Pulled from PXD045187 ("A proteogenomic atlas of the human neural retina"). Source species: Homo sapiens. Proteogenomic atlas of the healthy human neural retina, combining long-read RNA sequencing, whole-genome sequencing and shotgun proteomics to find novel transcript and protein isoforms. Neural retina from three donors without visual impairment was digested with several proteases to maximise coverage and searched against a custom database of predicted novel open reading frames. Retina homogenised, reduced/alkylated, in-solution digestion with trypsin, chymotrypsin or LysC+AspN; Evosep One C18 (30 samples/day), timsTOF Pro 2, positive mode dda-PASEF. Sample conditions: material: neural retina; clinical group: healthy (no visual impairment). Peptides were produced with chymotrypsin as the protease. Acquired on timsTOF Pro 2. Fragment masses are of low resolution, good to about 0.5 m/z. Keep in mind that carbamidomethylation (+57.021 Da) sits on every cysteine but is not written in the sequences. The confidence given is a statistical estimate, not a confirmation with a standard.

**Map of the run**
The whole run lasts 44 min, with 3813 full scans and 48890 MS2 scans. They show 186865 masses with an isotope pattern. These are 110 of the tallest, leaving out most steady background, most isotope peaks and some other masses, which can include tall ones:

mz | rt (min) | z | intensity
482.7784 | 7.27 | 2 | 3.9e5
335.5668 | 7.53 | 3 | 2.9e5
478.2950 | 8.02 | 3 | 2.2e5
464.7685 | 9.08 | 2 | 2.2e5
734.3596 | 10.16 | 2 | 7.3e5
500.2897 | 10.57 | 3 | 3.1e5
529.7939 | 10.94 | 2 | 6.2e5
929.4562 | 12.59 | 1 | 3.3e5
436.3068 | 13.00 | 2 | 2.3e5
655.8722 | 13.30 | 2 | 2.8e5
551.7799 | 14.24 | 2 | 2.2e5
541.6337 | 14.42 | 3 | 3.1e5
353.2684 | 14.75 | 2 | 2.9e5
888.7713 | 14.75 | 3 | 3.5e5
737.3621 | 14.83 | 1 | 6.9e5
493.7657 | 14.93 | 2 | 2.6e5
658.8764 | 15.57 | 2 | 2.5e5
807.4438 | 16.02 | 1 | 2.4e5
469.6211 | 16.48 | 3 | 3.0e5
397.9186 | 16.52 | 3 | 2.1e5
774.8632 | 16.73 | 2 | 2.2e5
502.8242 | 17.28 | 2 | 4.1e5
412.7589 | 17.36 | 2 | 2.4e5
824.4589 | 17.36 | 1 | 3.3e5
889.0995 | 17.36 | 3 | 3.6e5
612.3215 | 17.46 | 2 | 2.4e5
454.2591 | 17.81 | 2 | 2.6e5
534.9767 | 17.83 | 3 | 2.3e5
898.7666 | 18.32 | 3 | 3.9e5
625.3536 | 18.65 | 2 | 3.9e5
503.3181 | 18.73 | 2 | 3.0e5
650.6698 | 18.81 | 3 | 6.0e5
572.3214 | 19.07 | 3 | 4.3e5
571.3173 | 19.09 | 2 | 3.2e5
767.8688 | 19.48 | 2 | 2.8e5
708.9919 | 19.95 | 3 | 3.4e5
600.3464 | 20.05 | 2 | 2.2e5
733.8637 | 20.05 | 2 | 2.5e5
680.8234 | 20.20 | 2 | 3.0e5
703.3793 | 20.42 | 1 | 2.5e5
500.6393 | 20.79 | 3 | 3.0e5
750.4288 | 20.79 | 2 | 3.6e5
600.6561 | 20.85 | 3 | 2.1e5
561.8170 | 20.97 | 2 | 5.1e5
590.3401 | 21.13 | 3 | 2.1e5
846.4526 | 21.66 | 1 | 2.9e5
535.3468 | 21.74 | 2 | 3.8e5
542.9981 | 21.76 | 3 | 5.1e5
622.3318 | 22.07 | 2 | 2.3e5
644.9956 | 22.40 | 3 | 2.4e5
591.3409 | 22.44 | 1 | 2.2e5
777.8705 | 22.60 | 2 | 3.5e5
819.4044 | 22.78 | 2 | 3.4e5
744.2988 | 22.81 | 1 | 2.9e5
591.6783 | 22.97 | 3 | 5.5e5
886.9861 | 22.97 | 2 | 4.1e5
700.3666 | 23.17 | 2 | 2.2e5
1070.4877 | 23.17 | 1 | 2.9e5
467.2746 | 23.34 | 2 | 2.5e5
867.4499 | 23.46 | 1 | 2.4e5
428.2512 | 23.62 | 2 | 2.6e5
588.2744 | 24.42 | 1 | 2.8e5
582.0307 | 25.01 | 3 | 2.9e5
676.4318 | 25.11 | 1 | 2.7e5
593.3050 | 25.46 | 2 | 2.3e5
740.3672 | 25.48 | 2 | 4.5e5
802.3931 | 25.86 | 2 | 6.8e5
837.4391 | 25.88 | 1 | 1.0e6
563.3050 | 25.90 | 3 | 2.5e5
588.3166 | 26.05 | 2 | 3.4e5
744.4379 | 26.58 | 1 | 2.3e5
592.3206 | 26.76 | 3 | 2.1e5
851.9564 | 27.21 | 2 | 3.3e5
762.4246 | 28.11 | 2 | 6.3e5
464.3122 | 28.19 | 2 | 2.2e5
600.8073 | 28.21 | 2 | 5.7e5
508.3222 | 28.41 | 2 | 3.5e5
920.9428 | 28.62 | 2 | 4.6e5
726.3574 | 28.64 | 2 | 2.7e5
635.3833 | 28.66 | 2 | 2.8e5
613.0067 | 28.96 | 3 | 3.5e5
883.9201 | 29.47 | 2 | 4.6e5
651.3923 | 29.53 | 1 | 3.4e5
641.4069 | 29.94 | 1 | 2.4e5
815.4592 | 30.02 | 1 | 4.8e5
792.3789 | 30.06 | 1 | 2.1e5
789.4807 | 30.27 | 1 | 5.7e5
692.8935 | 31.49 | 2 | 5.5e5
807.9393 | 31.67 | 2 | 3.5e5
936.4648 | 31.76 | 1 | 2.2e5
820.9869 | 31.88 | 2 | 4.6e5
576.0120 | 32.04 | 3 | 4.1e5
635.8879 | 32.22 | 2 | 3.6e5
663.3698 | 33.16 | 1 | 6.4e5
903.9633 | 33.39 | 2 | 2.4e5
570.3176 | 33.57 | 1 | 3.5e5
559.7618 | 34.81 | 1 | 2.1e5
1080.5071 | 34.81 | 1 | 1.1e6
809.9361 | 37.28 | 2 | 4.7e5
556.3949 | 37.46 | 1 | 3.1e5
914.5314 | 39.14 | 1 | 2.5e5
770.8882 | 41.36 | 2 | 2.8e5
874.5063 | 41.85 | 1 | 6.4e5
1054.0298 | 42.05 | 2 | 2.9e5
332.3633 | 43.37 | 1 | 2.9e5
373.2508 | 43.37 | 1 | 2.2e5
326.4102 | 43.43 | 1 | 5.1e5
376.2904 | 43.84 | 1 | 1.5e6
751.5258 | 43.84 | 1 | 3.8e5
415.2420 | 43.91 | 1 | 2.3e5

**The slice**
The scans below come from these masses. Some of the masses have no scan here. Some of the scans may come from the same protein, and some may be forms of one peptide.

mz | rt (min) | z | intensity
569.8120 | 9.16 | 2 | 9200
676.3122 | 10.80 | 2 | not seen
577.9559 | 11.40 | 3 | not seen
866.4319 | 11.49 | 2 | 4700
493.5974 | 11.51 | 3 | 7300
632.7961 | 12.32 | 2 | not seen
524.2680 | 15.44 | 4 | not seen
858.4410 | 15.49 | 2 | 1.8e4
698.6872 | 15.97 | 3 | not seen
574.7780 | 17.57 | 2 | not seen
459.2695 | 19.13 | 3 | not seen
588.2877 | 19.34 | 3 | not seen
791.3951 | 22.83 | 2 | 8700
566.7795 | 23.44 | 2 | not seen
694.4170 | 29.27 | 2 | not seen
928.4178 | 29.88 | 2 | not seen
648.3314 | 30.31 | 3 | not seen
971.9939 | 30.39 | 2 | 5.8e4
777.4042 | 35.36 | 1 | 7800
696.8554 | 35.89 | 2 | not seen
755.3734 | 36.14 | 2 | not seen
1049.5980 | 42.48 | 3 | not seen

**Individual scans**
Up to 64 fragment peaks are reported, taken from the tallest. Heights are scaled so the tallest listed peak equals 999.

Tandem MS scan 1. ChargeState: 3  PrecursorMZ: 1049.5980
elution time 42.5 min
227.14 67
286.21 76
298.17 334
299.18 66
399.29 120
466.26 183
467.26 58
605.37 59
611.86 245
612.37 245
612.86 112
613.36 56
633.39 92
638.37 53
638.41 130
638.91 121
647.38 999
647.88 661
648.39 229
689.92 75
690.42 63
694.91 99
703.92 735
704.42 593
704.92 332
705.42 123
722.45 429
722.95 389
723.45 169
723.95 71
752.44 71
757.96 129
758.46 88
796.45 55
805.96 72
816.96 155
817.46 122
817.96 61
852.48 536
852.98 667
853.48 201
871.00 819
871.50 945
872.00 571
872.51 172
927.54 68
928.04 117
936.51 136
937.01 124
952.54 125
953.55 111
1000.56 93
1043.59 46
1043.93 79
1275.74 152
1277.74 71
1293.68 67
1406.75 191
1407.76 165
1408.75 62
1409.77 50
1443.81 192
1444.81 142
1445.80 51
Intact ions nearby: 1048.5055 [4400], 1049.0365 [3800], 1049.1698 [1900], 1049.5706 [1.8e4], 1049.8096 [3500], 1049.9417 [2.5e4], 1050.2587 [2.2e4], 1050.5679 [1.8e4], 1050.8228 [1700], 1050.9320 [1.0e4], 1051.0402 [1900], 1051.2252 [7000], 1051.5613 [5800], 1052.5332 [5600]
Ion assignments: nothing assigned
Hits: none found

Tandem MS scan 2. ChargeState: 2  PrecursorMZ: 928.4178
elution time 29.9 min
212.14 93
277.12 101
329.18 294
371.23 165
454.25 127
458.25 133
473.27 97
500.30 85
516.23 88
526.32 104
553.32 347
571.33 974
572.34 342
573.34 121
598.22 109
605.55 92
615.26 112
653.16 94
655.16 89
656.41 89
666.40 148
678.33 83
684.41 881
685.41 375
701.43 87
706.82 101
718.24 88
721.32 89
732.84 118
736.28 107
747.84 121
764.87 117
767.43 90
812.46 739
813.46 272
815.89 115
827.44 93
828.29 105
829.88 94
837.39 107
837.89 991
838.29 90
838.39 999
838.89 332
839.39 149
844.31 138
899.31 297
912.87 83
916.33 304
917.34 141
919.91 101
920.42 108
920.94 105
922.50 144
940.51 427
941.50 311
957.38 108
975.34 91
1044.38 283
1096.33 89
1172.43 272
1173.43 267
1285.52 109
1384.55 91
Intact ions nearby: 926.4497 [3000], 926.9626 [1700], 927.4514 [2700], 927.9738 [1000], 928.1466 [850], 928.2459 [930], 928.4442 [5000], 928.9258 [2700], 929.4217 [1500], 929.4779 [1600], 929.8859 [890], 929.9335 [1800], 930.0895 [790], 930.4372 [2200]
Ion assignments: y2 = 329.18, y5 = 615.26, y8 = 916.33, y9 = 1044.38, y10 = 1172.43, y11 = 1285.52, y12 = 1384.55, b4 = 371.23, b6 = 571.33, b7 = 684.41, b8 = 812.46, b9 = 940.51, y5-NH3 = 598.22, y8-NH3 = 899.31, b5-H2O = 454.25, b6-H2O = 553.32, b7-H2O = 666.40, b9-H2O = 922.50, a7 = 656.41, b6 iso1 = 572.34, b7 iso1 = 685.41, b8 iso1 = 813.46, y8 iso1 = 917.34, b9 iso1 = 941.50
Hits:
  IAGETVIQQGDEGDNFY [0.99]
From: cAMP-dependent protein kinase type I-alpha regulatory subunit (PRKAR1A, P10644)

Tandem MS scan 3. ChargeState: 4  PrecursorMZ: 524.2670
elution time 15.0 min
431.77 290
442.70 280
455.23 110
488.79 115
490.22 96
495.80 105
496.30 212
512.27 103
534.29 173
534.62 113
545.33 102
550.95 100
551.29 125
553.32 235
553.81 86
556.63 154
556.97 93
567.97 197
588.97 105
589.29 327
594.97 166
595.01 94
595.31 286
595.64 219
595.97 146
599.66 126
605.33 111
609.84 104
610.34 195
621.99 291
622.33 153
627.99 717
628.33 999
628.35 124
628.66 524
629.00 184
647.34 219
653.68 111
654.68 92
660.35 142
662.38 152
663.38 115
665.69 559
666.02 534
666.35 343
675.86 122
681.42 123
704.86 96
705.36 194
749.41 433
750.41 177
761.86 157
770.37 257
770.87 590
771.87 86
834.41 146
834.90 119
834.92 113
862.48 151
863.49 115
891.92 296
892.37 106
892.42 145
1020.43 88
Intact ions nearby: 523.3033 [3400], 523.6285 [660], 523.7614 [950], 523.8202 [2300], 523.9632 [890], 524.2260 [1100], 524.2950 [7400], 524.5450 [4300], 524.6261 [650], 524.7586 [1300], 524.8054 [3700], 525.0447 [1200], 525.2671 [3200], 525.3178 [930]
Ion assignments: y4 = 534.29, y5 = 662.38, y6 = 749.41, y7 = 862.48, y11(2+) = 647.34, y12(2+) = 704.86, y13(2+) = 770.37, y14(2+) = 834.41, y15(2+) = 891.92, y16(3+) = 628.33, y17(3+) = 665.69, y6 iso1 = 750.41
Hits:
  VLVDKMDSTDQISKHSKY [0.99]
From: Interphotoreceptor matrix proteoglycan 2 (IMPG2, Q9BZV3)

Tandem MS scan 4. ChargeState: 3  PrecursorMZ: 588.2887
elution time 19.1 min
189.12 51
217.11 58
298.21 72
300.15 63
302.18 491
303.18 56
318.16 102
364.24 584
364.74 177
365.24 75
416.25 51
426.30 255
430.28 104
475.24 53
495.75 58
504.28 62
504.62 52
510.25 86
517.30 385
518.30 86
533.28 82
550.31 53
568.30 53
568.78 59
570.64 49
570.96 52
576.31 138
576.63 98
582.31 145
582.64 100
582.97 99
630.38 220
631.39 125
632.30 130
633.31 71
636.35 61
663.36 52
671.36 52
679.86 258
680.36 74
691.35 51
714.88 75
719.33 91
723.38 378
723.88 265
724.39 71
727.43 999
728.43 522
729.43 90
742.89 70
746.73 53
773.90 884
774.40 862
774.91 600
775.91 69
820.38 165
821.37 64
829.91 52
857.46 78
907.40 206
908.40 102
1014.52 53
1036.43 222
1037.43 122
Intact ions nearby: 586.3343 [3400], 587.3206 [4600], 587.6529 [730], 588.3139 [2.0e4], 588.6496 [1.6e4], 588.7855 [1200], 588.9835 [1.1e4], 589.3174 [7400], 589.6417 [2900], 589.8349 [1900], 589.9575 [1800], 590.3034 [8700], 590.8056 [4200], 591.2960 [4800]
Ion assignments: y2 = 302.18, y3 = 430.28, y4 = 517.30, y5 = 630.38, y6 = 727.43, y6(2+) = 364.24, y9 = 1014.52, y11(2+) = 636.35, y12(2+) = 679.86, y13(2+) = 723.38, y14(2+) = 773.90, b2 = 217.11, b3 = 318.16, b9 = 907.40, b10 = 1036.43, b3-H2O = 300.15, a2 = 189.12, precursor-H2O(3+) = 582.31, y4 iso1 = 518.30, y6 iso1 = 728.43, b9 iso1 = 908.40, b10 iso1 = 1037.43
Hits:
  SETSSEKSAEPLSKPW [0.99]
From: Interphotoreceptor matrix proteoglycan 2 (IMPG2, Q9BZV3)

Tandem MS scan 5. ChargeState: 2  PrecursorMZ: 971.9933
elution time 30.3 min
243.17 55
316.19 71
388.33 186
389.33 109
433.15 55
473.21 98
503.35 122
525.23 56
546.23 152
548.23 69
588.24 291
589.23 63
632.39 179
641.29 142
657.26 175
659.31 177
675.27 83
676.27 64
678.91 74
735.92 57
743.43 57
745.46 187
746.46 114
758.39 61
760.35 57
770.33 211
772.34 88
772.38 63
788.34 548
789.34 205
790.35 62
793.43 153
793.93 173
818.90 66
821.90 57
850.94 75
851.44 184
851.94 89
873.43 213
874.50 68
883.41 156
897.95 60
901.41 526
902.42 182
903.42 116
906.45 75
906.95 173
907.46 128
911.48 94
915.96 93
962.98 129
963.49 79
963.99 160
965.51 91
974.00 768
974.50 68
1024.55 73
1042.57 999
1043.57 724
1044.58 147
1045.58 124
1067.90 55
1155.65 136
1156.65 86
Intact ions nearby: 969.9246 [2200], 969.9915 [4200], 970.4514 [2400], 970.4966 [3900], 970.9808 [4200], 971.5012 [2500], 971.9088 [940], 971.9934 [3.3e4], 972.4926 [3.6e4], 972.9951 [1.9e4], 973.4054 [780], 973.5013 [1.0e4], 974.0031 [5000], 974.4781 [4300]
Ion assignments: y3 = 388.33, y4 = 503.35, y5 = 632.39, y6 = 745.46, y7 = 874.50, y9 = 1042.57, y10 = 1155.65, y13(2+) = 735.92, y14(2+) = 793.43, y15(2+) = 850.94, b4 = 473.21, b5 = 588.24, b6 = 675.27, b7 = 788.34, b8 = 901.41, y9-H2O = 1024.55, b6-H2O = 657.26, b7-H2O = 770.33, b8-H2O = 883.41, a7 = 760.35, a8 = 873.43, precursor-H2O(2+) = 962.98, b5 iso1 = 589.23, y6 iso1 = 746.46, b7 iso1 = 789.34, b8 iso1 = 902.42, y9 iso1 = 1043.57, y10 iso1 = 1156.65
Hits:
  LEDDDSLLPAEIEDKKL [0.99]
From: Interphotoreceptor matrix proteoglycan 2 (IMPG2, Q9BZV3)

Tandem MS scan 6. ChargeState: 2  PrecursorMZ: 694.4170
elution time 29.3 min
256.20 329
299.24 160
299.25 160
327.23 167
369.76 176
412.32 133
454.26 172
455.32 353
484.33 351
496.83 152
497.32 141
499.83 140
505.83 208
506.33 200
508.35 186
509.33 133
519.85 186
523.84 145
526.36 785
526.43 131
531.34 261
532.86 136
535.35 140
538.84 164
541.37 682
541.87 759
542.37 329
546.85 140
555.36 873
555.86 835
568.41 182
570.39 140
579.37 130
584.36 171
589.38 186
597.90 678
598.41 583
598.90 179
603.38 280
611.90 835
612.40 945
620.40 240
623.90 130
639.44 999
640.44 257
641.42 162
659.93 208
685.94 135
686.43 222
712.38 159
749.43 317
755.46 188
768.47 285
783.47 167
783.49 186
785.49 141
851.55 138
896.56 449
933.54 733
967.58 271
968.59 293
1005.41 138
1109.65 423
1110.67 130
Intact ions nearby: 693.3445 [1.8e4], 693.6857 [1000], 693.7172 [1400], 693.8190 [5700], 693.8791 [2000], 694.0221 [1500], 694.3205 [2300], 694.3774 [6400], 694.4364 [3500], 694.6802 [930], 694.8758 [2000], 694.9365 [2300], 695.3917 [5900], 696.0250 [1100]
Ion assignments: y5 = 620.40, y6 = 749.43, y8 = 933.54, y9(2+) = 531.34, b3 = 256.20, b4 = 327.23, b5 = 455.32, b6 = 526.36, b7 = 639.44, b8 = 768.47, b9 = 896.56, b11 = 1109.65, b11(2+) = 555.36, b12(2+) = 611.90, y5-NH3 = 603.38, b6-H2O = 508.35, a4 = 299.24, b7 iso1 = 640.44, b11 iso1 = 1110.67
Hits:
  AALAKAIEKNVLF [0.99]
From: cAMP-dependent protein kinase type I-alpha regulatory subunit (PRKAR1A, P10644)

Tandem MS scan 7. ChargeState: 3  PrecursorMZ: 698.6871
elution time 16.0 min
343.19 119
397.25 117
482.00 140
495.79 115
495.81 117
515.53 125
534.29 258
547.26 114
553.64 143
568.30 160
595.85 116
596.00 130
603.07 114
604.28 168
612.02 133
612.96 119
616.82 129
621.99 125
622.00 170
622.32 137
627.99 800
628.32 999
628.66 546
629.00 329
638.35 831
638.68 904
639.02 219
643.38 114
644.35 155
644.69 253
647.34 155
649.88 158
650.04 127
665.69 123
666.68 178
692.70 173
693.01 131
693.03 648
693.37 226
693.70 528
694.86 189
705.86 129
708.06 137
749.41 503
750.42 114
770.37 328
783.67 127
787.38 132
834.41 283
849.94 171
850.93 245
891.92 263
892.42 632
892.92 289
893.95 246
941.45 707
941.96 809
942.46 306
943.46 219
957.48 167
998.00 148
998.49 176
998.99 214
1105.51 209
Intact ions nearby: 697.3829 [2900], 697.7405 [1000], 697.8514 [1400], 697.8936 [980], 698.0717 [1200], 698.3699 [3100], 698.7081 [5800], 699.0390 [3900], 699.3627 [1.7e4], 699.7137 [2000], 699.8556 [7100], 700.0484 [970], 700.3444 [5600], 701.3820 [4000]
The same neutral mass as scan 3, at another charge. Recurring here: scan 3's y4, y6, y11(2+), y13(2+), y14(2+) and y16(3+).
Ion assignments: y3 = 397.25, y4 = 534.29, y6 = 749.41, y9 = 1105.51, y9(2+) = 553.64, y11(2+) = 647.34, y13(2+) = 770.37, y14(2+) = 834.41, y15(2+) = 892.42, y16(2+) = 941.45, y16(3+) = 628.32, y17(2+) = 998.00, b11(2+) = 616.82, b16(2+) = 892.92, b17(3+) = 638.68, y5-H2O = 644.35, precursor-H2O(3+) = 693.03, y6 iso1 = 750.42
Hits:
  VLVDKMDSTDQISKHSKY [0.99]
From: Interphotoreceptor matrix proteoglycan 2 (IMPG2, Q9BZV3)

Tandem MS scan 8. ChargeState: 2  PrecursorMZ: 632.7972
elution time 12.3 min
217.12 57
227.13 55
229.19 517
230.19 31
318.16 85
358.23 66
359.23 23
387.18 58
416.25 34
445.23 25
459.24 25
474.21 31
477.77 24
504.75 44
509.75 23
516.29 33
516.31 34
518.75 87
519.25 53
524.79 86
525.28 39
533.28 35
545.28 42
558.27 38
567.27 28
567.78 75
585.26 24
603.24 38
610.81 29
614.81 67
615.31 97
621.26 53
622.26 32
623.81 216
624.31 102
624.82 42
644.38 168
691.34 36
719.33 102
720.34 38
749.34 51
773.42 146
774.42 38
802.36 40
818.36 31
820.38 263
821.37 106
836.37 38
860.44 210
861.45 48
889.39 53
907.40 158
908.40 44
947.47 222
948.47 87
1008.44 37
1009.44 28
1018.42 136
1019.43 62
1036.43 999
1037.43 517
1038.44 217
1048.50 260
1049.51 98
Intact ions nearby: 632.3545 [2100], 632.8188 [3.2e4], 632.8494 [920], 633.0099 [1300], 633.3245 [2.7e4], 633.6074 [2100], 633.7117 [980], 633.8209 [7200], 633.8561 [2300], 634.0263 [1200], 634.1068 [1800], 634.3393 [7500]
Against scan 4, this peptide measures about 498.26 Da lighter. Recurring here: scan 4's b2, b3, b9 and b10. Shifted by that mass, divided by the ion's charge: that scan's y6 to 229.19 (y2 here), y9 to 516.31 (y5 here), y14(2+) to 524.79 (y10(2+) here).
Ion assignments: y2 = 229.19, y3 = 358.23, y5 = 516.31, y6 = 644.38, y7 = 773.42, y8 = 860.44, y9 = 947.47, y10 = 1048.50, y10(2+) = 524.79, b2 = 217.12, b3 = 318.16, b6 = 621.26, b7 = 749.34, b8 = 836.37, b9 = 907.40, b10 = 1036.43, b10(2+) = 518.75, b6-H2O = 603.24, b8-H2O = 818.36, b9-H2O = 889.39, b10-H2O = 1018.42, a10 = 1008.44, precursor-H2O(2+) = 623.81, y3 iso1 = 359.23, y7 iso1 = 774.42, y8 iso1 = 861.45, b9 iso1 = 908.40, y9 iso1 = 948.47, b10 iso1 = 1037.43, y10 iso1 = 1049.51
Hits:
  SETSSEKSAEPL [0.99]
From: Interphotoreceptor matrix proteoglycan 2 (IMPG2, Q9BZV3)

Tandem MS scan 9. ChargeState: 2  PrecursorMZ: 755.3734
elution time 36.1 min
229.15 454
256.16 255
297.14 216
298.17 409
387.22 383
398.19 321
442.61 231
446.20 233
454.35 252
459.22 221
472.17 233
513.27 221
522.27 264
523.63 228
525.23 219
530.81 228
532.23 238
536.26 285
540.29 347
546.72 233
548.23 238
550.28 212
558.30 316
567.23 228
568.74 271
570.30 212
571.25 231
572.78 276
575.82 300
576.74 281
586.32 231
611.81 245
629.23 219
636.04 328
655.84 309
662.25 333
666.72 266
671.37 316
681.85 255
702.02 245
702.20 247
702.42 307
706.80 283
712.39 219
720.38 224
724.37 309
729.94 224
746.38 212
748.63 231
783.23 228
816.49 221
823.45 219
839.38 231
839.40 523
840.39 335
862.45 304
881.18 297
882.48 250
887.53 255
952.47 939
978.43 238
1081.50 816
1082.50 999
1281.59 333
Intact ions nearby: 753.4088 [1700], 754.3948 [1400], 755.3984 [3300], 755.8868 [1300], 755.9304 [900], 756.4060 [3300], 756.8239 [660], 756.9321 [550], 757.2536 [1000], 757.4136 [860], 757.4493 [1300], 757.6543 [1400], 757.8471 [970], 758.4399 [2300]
Ion assignments: y2 = 297.14, y3 = 398.19, y6 = 724.37, y7 = 839.40, y8 = 952.47, y9 = 1081.50, y11 = 1281.59, b2 = 229.15, b5 = 558.30, b6 = 671.37, y5-H2O = 550.28, b3-H2O = 298.17, b5-H2O = 540.29, precursor-H2O(2+) = 746.38, y7 iso1 = 840.39
Hits:
  DISLELDRIGTDY [0.99]
From: Interphotoreceptor matrix proteoglycan 2 (IMPG2, Q9BZV3)

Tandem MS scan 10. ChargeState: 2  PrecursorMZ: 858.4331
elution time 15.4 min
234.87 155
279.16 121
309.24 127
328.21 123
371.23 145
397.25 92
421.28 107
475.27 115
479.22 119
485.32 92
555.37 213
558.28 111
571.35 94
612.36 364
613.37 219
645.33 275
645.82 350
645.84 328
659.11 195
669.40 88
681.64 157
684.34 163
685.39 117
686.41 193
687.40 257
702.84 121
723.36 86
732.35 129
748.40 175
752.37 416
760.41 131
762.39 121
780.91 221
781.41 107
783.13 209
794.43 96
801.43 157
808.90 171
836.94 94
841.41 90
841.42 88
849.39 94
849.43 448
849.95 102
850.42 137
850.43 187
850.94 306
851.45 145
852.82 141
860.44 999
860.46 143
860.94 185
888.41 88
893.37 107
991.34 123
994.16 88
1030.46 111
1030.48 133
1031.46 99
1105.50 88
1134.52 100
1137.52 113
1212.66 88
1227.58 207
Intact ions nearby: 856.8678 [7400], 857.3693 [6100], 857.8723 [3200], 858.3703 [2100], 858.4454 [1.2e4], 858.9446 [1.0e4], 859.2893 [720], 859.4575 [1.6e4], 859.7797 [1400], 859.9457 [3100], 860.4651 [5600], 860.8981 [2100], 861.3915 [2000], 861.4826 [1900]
Against scan 3, this peptide measures about 378.19 Da lighter. Shifted by that mass, divided by the ion's charge: that scan's y6 to 371.23 (y3 here), y14(2+) to 645.33 (y11(2+) here), y15(2+) to 702.84 (y12(2+) here).
Ion assignments: y3 = 371.23, y5 = 612.36, y9 = 1030.48, y11(2+) = 645.33, y12(2+) = 702.84, y13(2+) = 752.37, y14(2+) = 808.90, b5 = 555.37, b6 = 686.41, b7 = 801.43, b8 = 888.41, b6-NH3 = 669.40, a8 = 860.44, precursor-H2O(2+) = 849.43, y9 iso1 = 1031.46
Hits:
  VLVDKMDSTDQISKH [0.99]
From: Interphotoreceptor matrix proteoglycan 2 (IMPG2, Q9BZV3)

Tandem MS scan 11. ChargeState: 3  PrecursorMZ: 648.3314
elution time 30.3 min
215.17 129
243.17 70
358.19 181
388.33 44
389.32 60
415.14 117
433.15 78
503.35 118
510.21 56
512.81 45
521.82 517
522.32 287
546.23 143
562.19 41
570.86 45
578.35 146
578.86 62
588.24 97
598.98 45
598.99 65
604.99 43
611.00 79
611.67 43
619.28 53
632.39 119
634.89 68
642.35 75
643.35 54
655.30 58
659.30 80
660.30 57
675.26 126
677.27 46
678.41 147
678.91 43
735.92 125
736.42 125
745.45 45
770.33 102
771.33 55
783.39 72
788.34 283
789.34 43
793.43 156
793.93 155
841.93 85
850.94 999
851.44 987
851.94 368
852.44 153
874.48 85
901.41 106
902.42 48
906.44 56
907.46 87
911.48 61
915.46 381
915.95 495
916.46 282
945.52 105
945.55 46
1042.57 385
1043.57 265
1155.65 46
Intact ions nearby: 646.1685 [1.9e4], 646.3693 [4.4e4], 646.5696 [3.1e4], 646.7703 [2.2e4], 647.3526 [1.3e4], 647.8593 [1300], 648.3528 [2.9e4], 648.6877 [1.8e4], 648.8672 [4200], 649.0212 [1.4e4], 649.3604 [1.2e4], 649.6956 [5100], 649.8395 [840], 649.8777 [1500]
The same neutral mass as scan 5, in a different charge state and at about the same time. Recurring here: scan 5's y5, y6, y7, y9, y10, y13(2+), y14(2+) and y15(2+).
Ion assignments: y3 = 388.33, y4 = 503.35, y5 = 632.39, y6 = 745.45, y7 = 874.48, y8 = 945.52, y9 = 1042.57, y9(2+) = 521.82, y10 = 1155.65, y10(2+) = 578.35, y11(2+) = 634.89, y12(2+) = 678.41, y13(2+) = 735.92, y14(2+) = 793.43, y15(2+) = 850.94, y16(2+) = 915.95, b3 = 358.19, b5 = 588.24, b6 = 675.26, b7 = 788.34, b8 = 901.41, y9-H2O(2+) = 512.81, b7-H2O = 770.33, a2 = 215.17, b7-H2O iso1 = 771.33, b7 iso1 = 789.34, b8 iso1 = 902.42, y9 iso1 = 1043.57
Hits:
  LEDDDSLLPAEIEDKKL [0.99]
From: Interphotoreceptor matrix proteoglycan 2 (IMPG2, Q9BZV3)

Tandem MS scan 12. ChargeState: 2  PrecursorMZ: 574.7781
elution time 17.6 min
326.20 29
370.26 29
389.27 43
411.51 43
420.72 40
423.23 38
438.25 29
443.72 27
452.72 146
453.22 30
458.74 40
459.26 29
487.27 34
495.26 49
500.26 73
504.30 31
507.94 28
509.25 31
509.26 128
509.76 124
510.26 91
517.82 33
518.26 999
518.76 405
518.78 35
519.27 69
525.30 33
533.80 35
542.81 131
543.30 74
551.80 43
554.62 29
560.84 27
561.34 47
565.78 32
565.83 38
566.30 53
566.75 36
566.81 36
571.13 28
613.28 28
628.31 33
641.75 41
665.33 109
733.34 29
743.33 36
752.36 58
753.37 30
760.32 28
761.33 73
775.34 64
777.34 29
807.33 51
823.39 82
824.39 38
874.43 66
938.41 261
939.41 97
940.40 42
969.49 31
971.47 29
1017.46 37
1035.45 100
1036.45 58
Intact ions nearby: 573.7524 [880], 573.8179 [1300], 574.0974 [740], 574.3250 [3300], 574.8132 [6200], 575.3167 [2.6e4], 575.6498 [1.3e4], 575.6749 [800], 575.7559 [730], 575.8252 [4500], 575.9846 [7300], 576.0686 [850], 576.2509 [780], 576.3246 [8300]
Ion assignments: y3 = 389.27, y4 = 518.26, y5 = 665.33, y6 = 752.36, y7 = 823.39, y8 = 938.41, y9 = 1035.45, b3 = 326.20, b7 = 760.32, b6-H2O = 613.28, b9(2+) or y9-H2O(2+) = 509.26, y6 iso1 = 753.37, y7 iso1 = 824.39, y8 iso1 = 939.41, y9 iso1 = 1036.45
Hits:
  LPDASM(ox)EKEL [0.99]
From: Interphotoreceptor matrix proteoglycan 2 (IMPG2, Q9BZV3)

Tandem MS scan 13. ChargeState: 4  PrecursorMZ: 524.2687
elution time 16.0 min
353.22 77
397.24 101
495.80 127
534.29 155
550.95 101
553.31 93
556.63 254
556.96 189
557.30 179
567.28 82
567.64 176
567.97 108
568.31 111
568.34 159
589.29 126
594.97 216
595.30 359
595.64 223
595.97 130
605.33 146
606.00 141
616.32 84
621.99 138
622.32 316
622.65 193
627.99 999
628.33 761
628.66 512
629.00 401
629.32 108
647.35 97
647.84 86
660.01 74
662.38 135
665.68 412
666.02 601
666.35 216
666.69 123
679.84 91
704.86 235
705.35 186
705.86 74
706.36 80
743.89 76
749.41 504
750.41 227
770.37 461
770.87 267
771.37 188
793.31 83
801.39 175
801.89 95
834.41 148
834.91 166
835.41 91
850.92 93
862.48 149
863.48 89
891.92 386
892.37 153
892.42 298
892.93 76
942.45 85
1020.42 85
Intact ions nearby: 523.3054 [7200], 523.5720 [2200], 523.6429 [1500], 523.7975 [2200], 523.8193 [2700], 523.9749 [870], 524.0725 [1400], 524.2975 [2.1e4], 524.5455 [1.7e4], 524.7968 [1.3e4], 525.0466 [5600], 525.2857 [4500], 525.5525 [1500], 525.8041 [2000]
Same neutral mass as scan 7, at another charge and at about the same time. The peaks in common include that scan's y3, y4, y6, y11(2+), y13(2+), y14(2+), y15(2+) and y16(3+).
Ion assignments: y3 = 397.24, y4 = 534.29, y5 = 662.38, y6 = 749.41, y7 = 862.48, y11(2+) = 647.35, y12(2+) = 704.86, y13(2+) = 770.37, y14(2+) = 834.41, y15(2+) = 891.92, y16(3+) = 627.99, y17(3+) = 666.02, b7 = 801.39, y6 iso1 = 750.41, y7 iso1 = 863.48
Hits:
  VLVDKMDSTDQISKHSKY [0.99]
From: Interphotoreceptor matrix proteoglycan 2 (IMPG2, Q9BZV3)

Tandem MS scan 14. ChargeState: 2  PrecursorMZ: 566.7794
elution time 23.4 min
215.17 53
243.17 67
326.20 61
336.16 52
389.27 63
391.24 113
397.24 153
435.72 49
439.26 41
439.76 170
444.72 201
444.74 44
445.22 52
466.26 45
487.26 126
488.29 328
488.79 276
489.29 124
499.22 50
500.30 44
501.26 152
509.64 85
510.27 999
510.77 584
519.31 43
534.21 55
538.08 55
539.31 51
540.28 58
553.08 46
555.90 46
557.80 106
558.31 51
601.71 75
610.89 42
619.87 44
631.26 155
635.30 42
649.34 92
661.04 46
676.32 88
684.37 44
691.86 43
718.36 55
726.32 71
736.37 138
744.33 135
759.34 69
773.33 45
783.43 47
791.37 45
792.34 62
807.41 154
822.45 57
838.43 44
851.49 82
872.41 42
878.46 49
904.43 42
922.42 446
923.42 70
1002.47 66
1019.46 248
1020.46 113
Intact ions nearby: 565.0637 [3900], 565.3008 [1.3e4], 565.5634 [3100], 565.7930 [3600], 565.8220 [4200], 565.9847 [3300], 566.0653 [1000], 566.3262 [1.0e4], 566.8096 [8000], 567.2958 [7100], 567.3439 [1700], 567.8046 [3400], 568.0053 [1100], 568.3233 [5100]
Compared with scan 12, this peptide measures about 16.00 Da lighter. Shared peaks include scan 12's b3 and y3. Moved by the same mass: scan 12's b7 to 744.33, y5 to 649.34, y6 to 736.37, y7 to 807.41, y8 to 922.42.
Ion assignments: y3 = 389.27, y5 = 649.34, y6 = 736.37, y7 = 807.41, y8 = 922.42, y9 = 1019.46, y9(2+) = 510.27, b3 = 326.20, b4 = 397.24, b7 = 744.33, b8 = 872.41, y2-H2O = 243.17, y5-H2O = 631.26, y6-H2O = 718.36, y8-H2O = 904.43, y9-NH3 = 1002.47, b5-H2O = 466.26, b7-H2O = 726.32, precursor-H2O(2+) = 557.80, y8 iso1 = 923.42, y9 iso1 = 1020.46
Hits:
  LPDASMEKEL [0.99]
From: Interphotoreceptor matrix proteoglycan 2 (IMPG2, Q9BZV3)

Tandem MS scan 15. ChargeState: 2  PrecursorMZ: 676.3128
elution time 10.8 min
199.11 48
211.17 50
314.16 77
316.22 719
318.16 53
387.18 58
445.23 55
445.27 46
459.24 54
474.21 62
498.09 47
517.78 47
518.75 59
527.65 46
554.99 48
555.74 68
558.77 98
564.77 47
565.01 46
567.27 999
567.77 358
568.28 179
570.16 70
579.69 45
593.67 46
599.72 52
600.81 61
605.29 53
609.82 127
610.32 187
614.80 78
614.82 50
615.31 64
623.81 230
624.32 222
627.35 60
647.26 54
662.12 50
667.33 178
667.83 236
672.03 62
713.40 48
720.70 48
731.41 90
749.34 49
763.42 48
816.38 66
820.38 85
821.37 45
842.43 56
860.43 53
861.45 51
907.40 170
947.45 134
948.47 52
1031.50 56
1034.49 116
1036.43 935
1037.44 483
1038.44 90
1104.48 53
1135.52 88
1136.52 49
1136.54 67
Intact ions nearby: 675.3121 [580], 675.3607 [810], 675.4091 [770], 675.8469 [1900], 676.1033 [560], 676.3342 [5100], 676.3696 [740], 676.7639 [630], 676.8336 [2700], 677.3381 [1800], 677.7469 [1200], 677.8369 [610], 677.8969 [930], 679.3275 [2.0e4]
Against scan 8, this peptide measures about 87.03 Da heavier. The peaks in common include scan 8's b3, b7, b9 and b10. Shifted by that mass: that scan's y2 to 316.22 (y3 here), y3 to 445.23 (y4 here), y6 to 731.41 (y7 here), y7 to 860.43 (y8 here), y8 to 947.45 (y9 here).
Ion assignments: y3 = 316.22, y4 = 445.23, y7 = 731.41, y8 = 860.43, y9 = 947.45, y10 = 1034.49, y10(2+) = 517.78, y11 = 1135.52, b3 = 318.16, b7 = 749.34, b9 = 907.40, b10 = 1036.43, b11(2+) = 567.27, y7-H2O = 713.40, y8-H2O = 842.43, b2-H2O = 199.11, b4-H2O = 387.18, b12(2+) or y12-H2O(2+) = 623.81, precursor-H2O(2+) = 667.33, y9 iso1 = 948.47, b10 iso1 = 1037.44, y11 iso1 = 1136.52
Hits:
  SETSSEKSAEPLS [0.99]
From: Interphotoreceptor matrix proteoglycan 2 (IMPG2, Q9BZV3)

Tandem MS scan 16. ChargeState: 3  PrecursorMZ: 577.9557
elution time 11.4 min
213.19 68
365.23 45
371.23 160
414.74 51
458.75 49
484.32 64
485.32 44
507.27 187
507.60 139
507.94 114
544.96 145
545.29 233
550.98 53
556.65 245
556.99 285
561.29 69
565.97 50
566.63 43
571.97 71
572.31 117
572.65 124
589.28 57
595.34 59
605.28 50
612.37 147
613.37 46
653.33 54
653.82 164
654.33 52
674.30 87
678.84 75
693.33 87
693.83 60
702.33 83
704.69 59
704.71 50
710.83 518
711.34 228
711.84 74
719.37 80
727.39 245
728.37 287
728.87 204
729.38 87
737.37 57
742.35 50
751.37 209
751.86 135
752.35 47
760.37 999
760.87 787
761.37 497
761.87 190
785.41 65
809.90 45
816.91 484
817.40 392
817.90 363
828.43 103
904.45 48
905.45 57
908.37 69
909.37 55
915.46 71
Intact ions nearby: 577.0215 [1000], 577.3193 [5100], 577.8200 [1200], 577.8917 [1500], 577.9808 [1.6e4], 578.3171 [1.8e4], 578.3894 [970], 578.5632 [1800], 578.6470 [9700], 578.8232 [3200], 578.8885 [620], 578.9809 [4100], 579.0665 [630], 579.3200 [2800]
Against scan 10, the neutral mass is about 15.99 Da heavier. Recurring here: scan 10's y3 and y5. Shifted by that mass, divided by the ion's charge: that scan's b8 to 904.45, y11(2+) to 653.33, y12(2+) to 710.83, y13(2+) to 760.37, y14(2+) to 816.91.
Ion assignments: y3 = 371.23, y4 = 484.32, y5 = 612.37, y6 = 727.39, y7 = 828.43, y7(2+) = 414.74, y8 = 915.46, y10(2+) = 589.28, y11(2+) = 653.33, y12(2+) = 710.83, y13(2+) = 760.37, y13(3+) = 507.60, y14(2+) = 816.91, y14(3+) = 545.29, b2 = 213.19, b8 = 904.45, y5-NH3 = 595.34, y13-H2O(2+) = 751.37, precursor-H2O(3+) = 572.31, y5 iso1 = 613.37
Hits:
  VLVDKM(ox)DSTDQISKH [0.99]
From: Interphotoreceptor matrix proteoglycan 2 (IMPG2, Q9BZV3)

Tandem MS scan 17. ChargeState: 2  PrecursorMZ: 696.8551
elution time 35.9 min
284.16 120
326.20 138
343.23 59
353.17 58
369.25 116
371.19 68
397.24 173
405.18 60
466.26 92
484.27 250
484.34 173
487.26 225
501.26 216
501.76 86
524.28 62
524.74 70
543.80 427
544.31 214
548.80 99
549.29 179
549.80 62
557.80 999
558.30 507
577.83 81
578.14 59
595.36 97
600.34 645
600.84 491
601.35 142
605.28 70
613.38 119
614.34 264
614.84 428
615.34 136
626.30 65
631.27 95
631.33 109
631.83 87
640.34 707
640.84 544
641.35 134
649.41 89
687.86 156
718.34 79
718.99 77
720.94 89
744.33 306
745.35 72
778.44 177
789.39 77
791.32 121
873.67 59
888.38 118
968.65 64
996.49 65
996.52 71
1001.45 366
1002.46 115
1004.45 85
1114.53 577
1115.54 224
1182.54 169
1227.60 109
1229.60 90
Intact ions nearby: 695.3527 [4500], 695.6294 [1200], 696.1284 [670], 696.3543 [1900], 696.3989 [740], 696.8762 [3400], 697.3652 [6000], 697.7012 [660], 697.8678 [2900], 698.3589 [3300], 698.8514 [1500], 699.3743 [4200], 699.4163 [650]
Against scan 14, the neutral mass is about 260.15 Da heavier. Shared peaks include scan 14's b3, b4 and b7. Moved by the same mass, divided by the ion's charge: that scan's y3 to 649.41 (y5 here), y6 to 996.52 (y8 here), y8 to 1182.54 (y10 here), y9(2+) to 640.34 (y11(2+) here).
Ion assignments: y5 = 649.41, y6 = 778.44, y8 = 996.52, y10 = 1182.54, y11(2+) = 640.34, b3 = 326.20, b4 = 397.24, b5 = 484.27, b7 = 744.33, b9 = 1001.45, b9(2+) = 501.26, b10 = 1114.53, b10(2+) = 557.80, b11 = 1227.60, b11(2+) = 614.34, b5-H2O = 466.26, a4 = 369.25, y5-H2O or y11-H2O(2+) = 631.33, precursor-H2O(2+) = 687.86, b7 iso1 = 745.35, b9 iso1 = 1002.46, b10 iso1 = 1115.54
Hits:
  LPDASMEKELIF [0.99]
From: Interphotoreceptor matrix proteoglycan 2 (IMPG2, Q9BZV3)

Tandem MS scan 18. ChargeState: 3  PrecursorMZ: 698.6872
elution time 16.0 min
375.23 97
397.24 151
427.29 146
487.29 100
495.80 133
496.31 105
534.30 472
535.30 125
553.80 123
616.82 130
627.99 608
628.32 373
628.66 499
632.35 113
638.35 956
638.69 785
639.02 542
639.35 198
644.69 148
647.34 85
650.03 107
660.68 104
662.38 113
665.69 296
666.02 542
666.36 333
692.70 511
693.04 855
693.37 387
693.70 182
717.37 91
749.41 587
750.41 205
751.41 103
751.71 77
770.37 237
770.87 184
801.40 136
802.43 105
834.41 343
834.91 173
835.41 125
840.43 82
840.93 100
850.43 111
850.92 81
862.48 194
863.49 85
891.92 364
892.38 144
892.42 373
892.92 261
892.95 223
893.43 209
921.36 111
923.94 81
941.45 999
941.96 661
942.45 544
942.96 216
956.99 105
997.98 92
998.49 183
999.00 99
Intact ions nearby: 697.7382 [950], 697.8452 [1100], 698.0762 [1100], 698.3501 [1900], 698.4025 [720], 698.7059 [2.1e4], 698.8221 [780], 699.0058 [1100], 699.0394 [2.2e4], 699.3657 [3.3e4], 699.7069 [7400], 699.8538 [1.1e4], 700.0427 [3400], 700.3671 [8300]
Same precursor as scan 7 and at about the same time. Shared peaks include that scan's y6, y11(2+), y13(2+), y14(2+), y15(2+), y16(2+), y16(3+) and y17(2+).
Ion assignments: y3 = 397.24, y4 = 534.30, y5 = 662.38, y6 = 749.41, y7 = 862.48, y11(2+) = 647.34, y13(2+) = 770.37, y14(2+) = 834.41, y15(2+) = 891.92, y16(2+) = 941.45, y16(3+) = 627.99, y17(2+) = 997.98, y17(3+) = 666.02, b4 = 427.29, b7 = 801.40, b11(2+) = 616.82, b17(2+) = 956.99, precursor-H2O(3+) = 693.04, y4 iso1 = 535.30, y6 iso1 = 750.41, y7 iso1 = 863.49
Hits:
  VLVDKMDSTDQISKHSKY [0.99]
From: Interphotoreceptor matrix proteoglycan 2 (IMPG2, Q9BZV3)

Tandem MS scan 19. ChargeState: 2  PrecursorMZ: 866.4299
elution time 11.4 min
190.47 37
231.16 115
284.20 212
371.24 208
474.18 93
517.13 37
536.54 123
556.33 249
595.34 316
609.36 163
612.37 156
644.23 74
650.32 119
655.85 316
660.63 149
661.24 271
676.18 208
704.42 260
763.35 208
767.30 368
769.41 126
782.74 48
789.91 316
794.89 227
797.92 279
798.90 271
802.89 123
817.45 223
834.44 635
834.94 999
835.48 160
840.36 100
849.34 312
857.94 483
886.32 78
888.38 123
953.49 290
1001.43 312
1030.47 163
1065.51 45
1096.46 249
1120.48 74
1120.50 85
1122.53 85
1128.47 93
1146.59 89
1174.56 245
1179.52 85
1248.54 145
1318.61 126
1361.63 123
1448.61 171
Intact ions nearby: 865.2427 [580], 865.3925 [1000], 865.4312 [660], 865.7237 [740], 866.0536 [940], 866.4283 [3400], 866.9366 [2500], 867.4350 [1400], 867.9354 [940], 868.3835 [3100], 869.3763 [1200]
Relative to scan 10, the neutral mass is about 15.99 Da heavier. Recurring here: that scan's y3, y5 and y9. Shifted by that mass: that scan's b7 to 817.45.
Ion assignments: y2 = 284.20, y3 = 371.24, y5 = 612.37, y9 = 1030.47, b7 = 817.45, b10 = 1120.50, b11 = 1248.54, b12 = 1361.63, b13 = 1448.61, y5-NH3 = 595.34, y11-H2O(2+) = 644.23, b8-H2O = 886.32
Hits:
  VLVDKM(ox)DSTDQISKH [0.90]
From: Interphotoreceptor matrix proteoglycan 2 (IMPG2, Q9BZV3)

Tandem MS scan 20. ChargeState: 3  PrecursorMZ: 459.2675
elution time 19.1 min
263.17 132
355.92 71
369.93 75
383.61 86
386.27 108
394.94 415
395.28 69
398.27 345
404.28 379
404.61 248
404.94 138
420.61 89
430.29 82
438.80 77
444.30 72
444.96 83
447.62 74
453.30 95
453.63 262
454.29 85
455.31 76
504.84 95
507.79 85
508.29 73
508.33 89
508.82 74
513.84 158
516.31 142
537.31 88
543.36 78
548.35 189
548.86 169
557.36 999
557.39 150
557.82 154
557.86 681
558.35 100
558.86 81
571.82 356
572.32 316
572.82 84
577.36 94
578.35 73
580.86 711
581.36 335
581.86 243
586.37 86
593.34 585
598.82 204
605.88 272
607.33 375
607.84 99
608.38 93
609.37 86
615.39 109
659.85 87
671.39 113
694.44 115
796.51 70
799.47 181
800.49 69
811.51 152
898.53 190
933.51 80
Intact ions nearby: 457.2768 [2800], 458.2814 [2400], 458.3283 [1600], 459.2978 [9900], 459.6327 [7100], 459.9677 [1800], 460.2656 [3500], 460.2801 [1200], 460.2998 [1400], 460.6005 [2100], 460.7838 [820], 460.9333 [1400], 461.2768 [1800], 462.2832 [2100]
Ion assignments: y2 = 263.17, y5 = 577.36, y8 = 933.51, y10(2+) = 580.86, b7 = 799.47, b9(2+) = 513.84, b10(2+) = 557.36, b11(2+) = 605.88, b11(3+) = 404.28
Hits:
  SKVKDQLKVSPF [0.99]
From: Interphotoreceptor matrix proteoglycan 2 (IMPG2, Q9BZV3)

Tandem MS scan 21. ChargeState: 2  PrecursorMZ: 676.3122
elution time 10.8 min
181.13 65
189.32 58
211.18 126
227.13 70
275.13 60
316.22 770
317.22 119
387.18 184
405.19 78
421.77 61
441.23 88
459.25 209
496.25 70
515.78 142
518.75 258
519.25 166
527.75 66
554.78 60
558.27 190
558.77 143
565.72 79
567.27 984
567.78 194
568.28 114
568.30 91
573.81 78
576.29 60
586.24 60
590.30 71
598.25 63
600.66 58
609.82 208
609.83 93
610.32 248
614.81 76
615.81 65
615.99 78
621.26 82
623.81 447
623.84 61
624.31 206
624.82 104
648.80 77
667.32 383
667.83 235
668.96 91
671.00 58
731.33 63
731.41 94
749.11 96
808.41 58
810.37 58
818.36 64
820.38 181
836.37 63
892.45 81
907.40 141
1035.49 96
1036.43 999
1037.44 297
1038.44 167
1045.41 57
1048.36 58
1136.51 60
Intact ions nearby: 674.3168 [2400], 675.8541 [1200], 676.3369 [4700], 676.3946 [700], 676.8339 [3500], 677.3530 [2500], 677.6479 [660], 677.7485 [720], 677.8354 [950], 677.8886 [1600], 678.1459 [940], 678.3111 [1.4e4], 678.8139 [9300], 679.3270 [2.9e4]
The same precursor as scan 15 and at about the same time. The peaks in common include scan 15's b7, b9, b10, b11(2+), y3 and y7.
Ion assignments: y3 = 316.22, y7 = 731.41, b4 = 405.19, b6 = 621.26, b7 = 749.11, b8 = 836.37, b9 = 907.40, b10 = 1036.43, b10(2+) = 518.75, b11(2+) = 567.27, b4-H2O = 387.18, b8-H2O = 818.36, a8 = 808.41, b12(2+) or y12-H2O(2+) = 623.81, precursor-H2O(2+) = 667.32, b10 iso1 = 1037.44
Hits:
  SETSSEKSAEPLS [0.99]
From: Interphotoreceptor matrix proteoglycan 2 (IMPG2, Q9BZV3)

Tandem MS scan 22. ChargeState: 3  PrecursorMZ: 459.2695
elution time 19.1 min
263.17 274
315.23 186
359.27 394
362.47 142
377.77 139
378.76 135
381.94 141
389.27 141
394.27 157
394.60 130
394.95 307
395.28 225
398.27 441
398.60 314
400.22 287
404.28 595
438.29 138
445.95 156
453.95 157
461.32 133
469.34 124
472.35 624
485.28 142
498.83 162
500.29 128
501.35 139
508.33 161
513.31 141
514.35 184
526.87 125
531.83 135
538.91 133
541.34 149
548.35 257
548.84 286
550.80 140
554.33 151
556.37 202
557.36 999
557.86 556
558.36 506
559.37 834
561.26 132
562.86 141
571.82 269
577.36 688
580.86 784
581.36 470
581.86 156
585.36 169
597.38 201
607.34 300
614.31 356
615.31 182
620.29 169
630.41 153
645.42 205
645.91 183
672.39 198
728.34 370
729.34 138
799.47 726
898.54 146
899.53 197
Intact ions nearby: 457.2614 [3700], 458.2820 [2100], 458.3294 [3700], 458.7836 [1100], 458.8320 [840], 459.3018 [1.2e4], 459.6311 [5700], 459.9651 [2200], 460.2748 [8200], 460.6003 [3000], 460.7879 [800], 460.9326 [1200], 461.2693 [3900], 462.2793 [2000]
The same precursor as scan 20 and at about the same time. Shared peaks include scan 20's b7, b10(2+), b11(3+), y2, y5 and y10(2+).
Ion assignments: y2 = 263.17, y5 = 577.36, y10(2+) = 580.86, b3 = 315.23, b7 = 799.47, b7(2+) = 400.22, b10(2+) = 557.36, b11(3+) = 404.28, b5-NH3 = 541.34
Hits:
  SKVKDQLKVSPF [0.85]
  anything else [0.15]
From: Interphotoreceptor matrix proteoglycan 2 (IMPG2, Q9BZV3)

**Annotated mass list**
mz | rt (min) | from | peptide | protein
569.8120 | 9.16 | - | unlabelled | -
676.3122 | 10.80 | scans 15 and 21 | SETSSEKSAEPLS | IMPG2
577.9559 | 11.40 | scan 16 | VLVDKM(ox)DSTDQISKH | IMPG2
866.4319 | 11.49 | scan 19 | VLVDKM(ox)DSTDQISKH | IMPG2
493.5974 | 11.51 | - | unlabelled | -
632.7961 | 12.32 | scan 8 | SETSSEKSAEPL | IMPG2
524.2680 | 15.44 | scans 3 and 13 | VLVDKMDSTDQISKHSKY | IMPG2
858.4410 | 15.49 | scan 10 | VLVDKMDSTDQISKH | IMPG2
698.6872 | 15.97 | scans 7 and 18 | VLVDKMDSTDQISKHSKY | IMPG2
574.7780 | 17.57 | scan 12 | LPDASM(ox)EKEL | IMPG2
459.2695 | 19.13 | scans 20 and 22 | SKVKDQLKVSPF | IMPG2
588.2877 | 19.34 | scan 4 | SETSSEKSAEPLSKPW | IMPG2
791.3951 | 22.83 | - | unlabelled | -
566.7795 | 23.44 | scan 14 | LPDASMEKEL | IMPG2
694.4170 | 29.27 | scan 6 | AALAKAIEKNVLF | PRKAR1A
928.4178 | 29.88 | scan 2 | IAGETVIQQGDEGDNFY | PRKAR1A
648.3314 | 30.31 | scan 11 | LEDDDSLLPAEIEDKKL | IMPG2
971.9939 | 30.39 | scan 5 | LEDDDSLLPAEIEDKKL | IMPG2
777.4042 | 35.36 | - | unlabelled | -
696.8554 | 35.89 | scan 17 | LPDASMEKELIF | IMPG2
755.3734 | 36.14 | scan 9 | DISLELDRIGTDY | IMPG2
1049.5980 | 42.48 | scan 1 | unlabelled | -

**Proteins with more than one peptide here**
- Scans 2 and 6: 2 peptides of cAMP-dependent protein kinase type I-alpha regulatory subunit (PRKAR1A, P10644). These scans cover residues 126-138 and 159-175 of its 381 residues.
- Scans 3, 4, 5, 7, 8, 9, 10, 11, 12, 13, 14, 15, 16, 17, 18, 19, 20, 21 and 22: 10 peptides of Interphotoreceptor matrix proteoglycan 2 (IMPG2, Q9BZV3). These scans cover residues 574-597, 617-667 and 837-849 of its 1241 residues.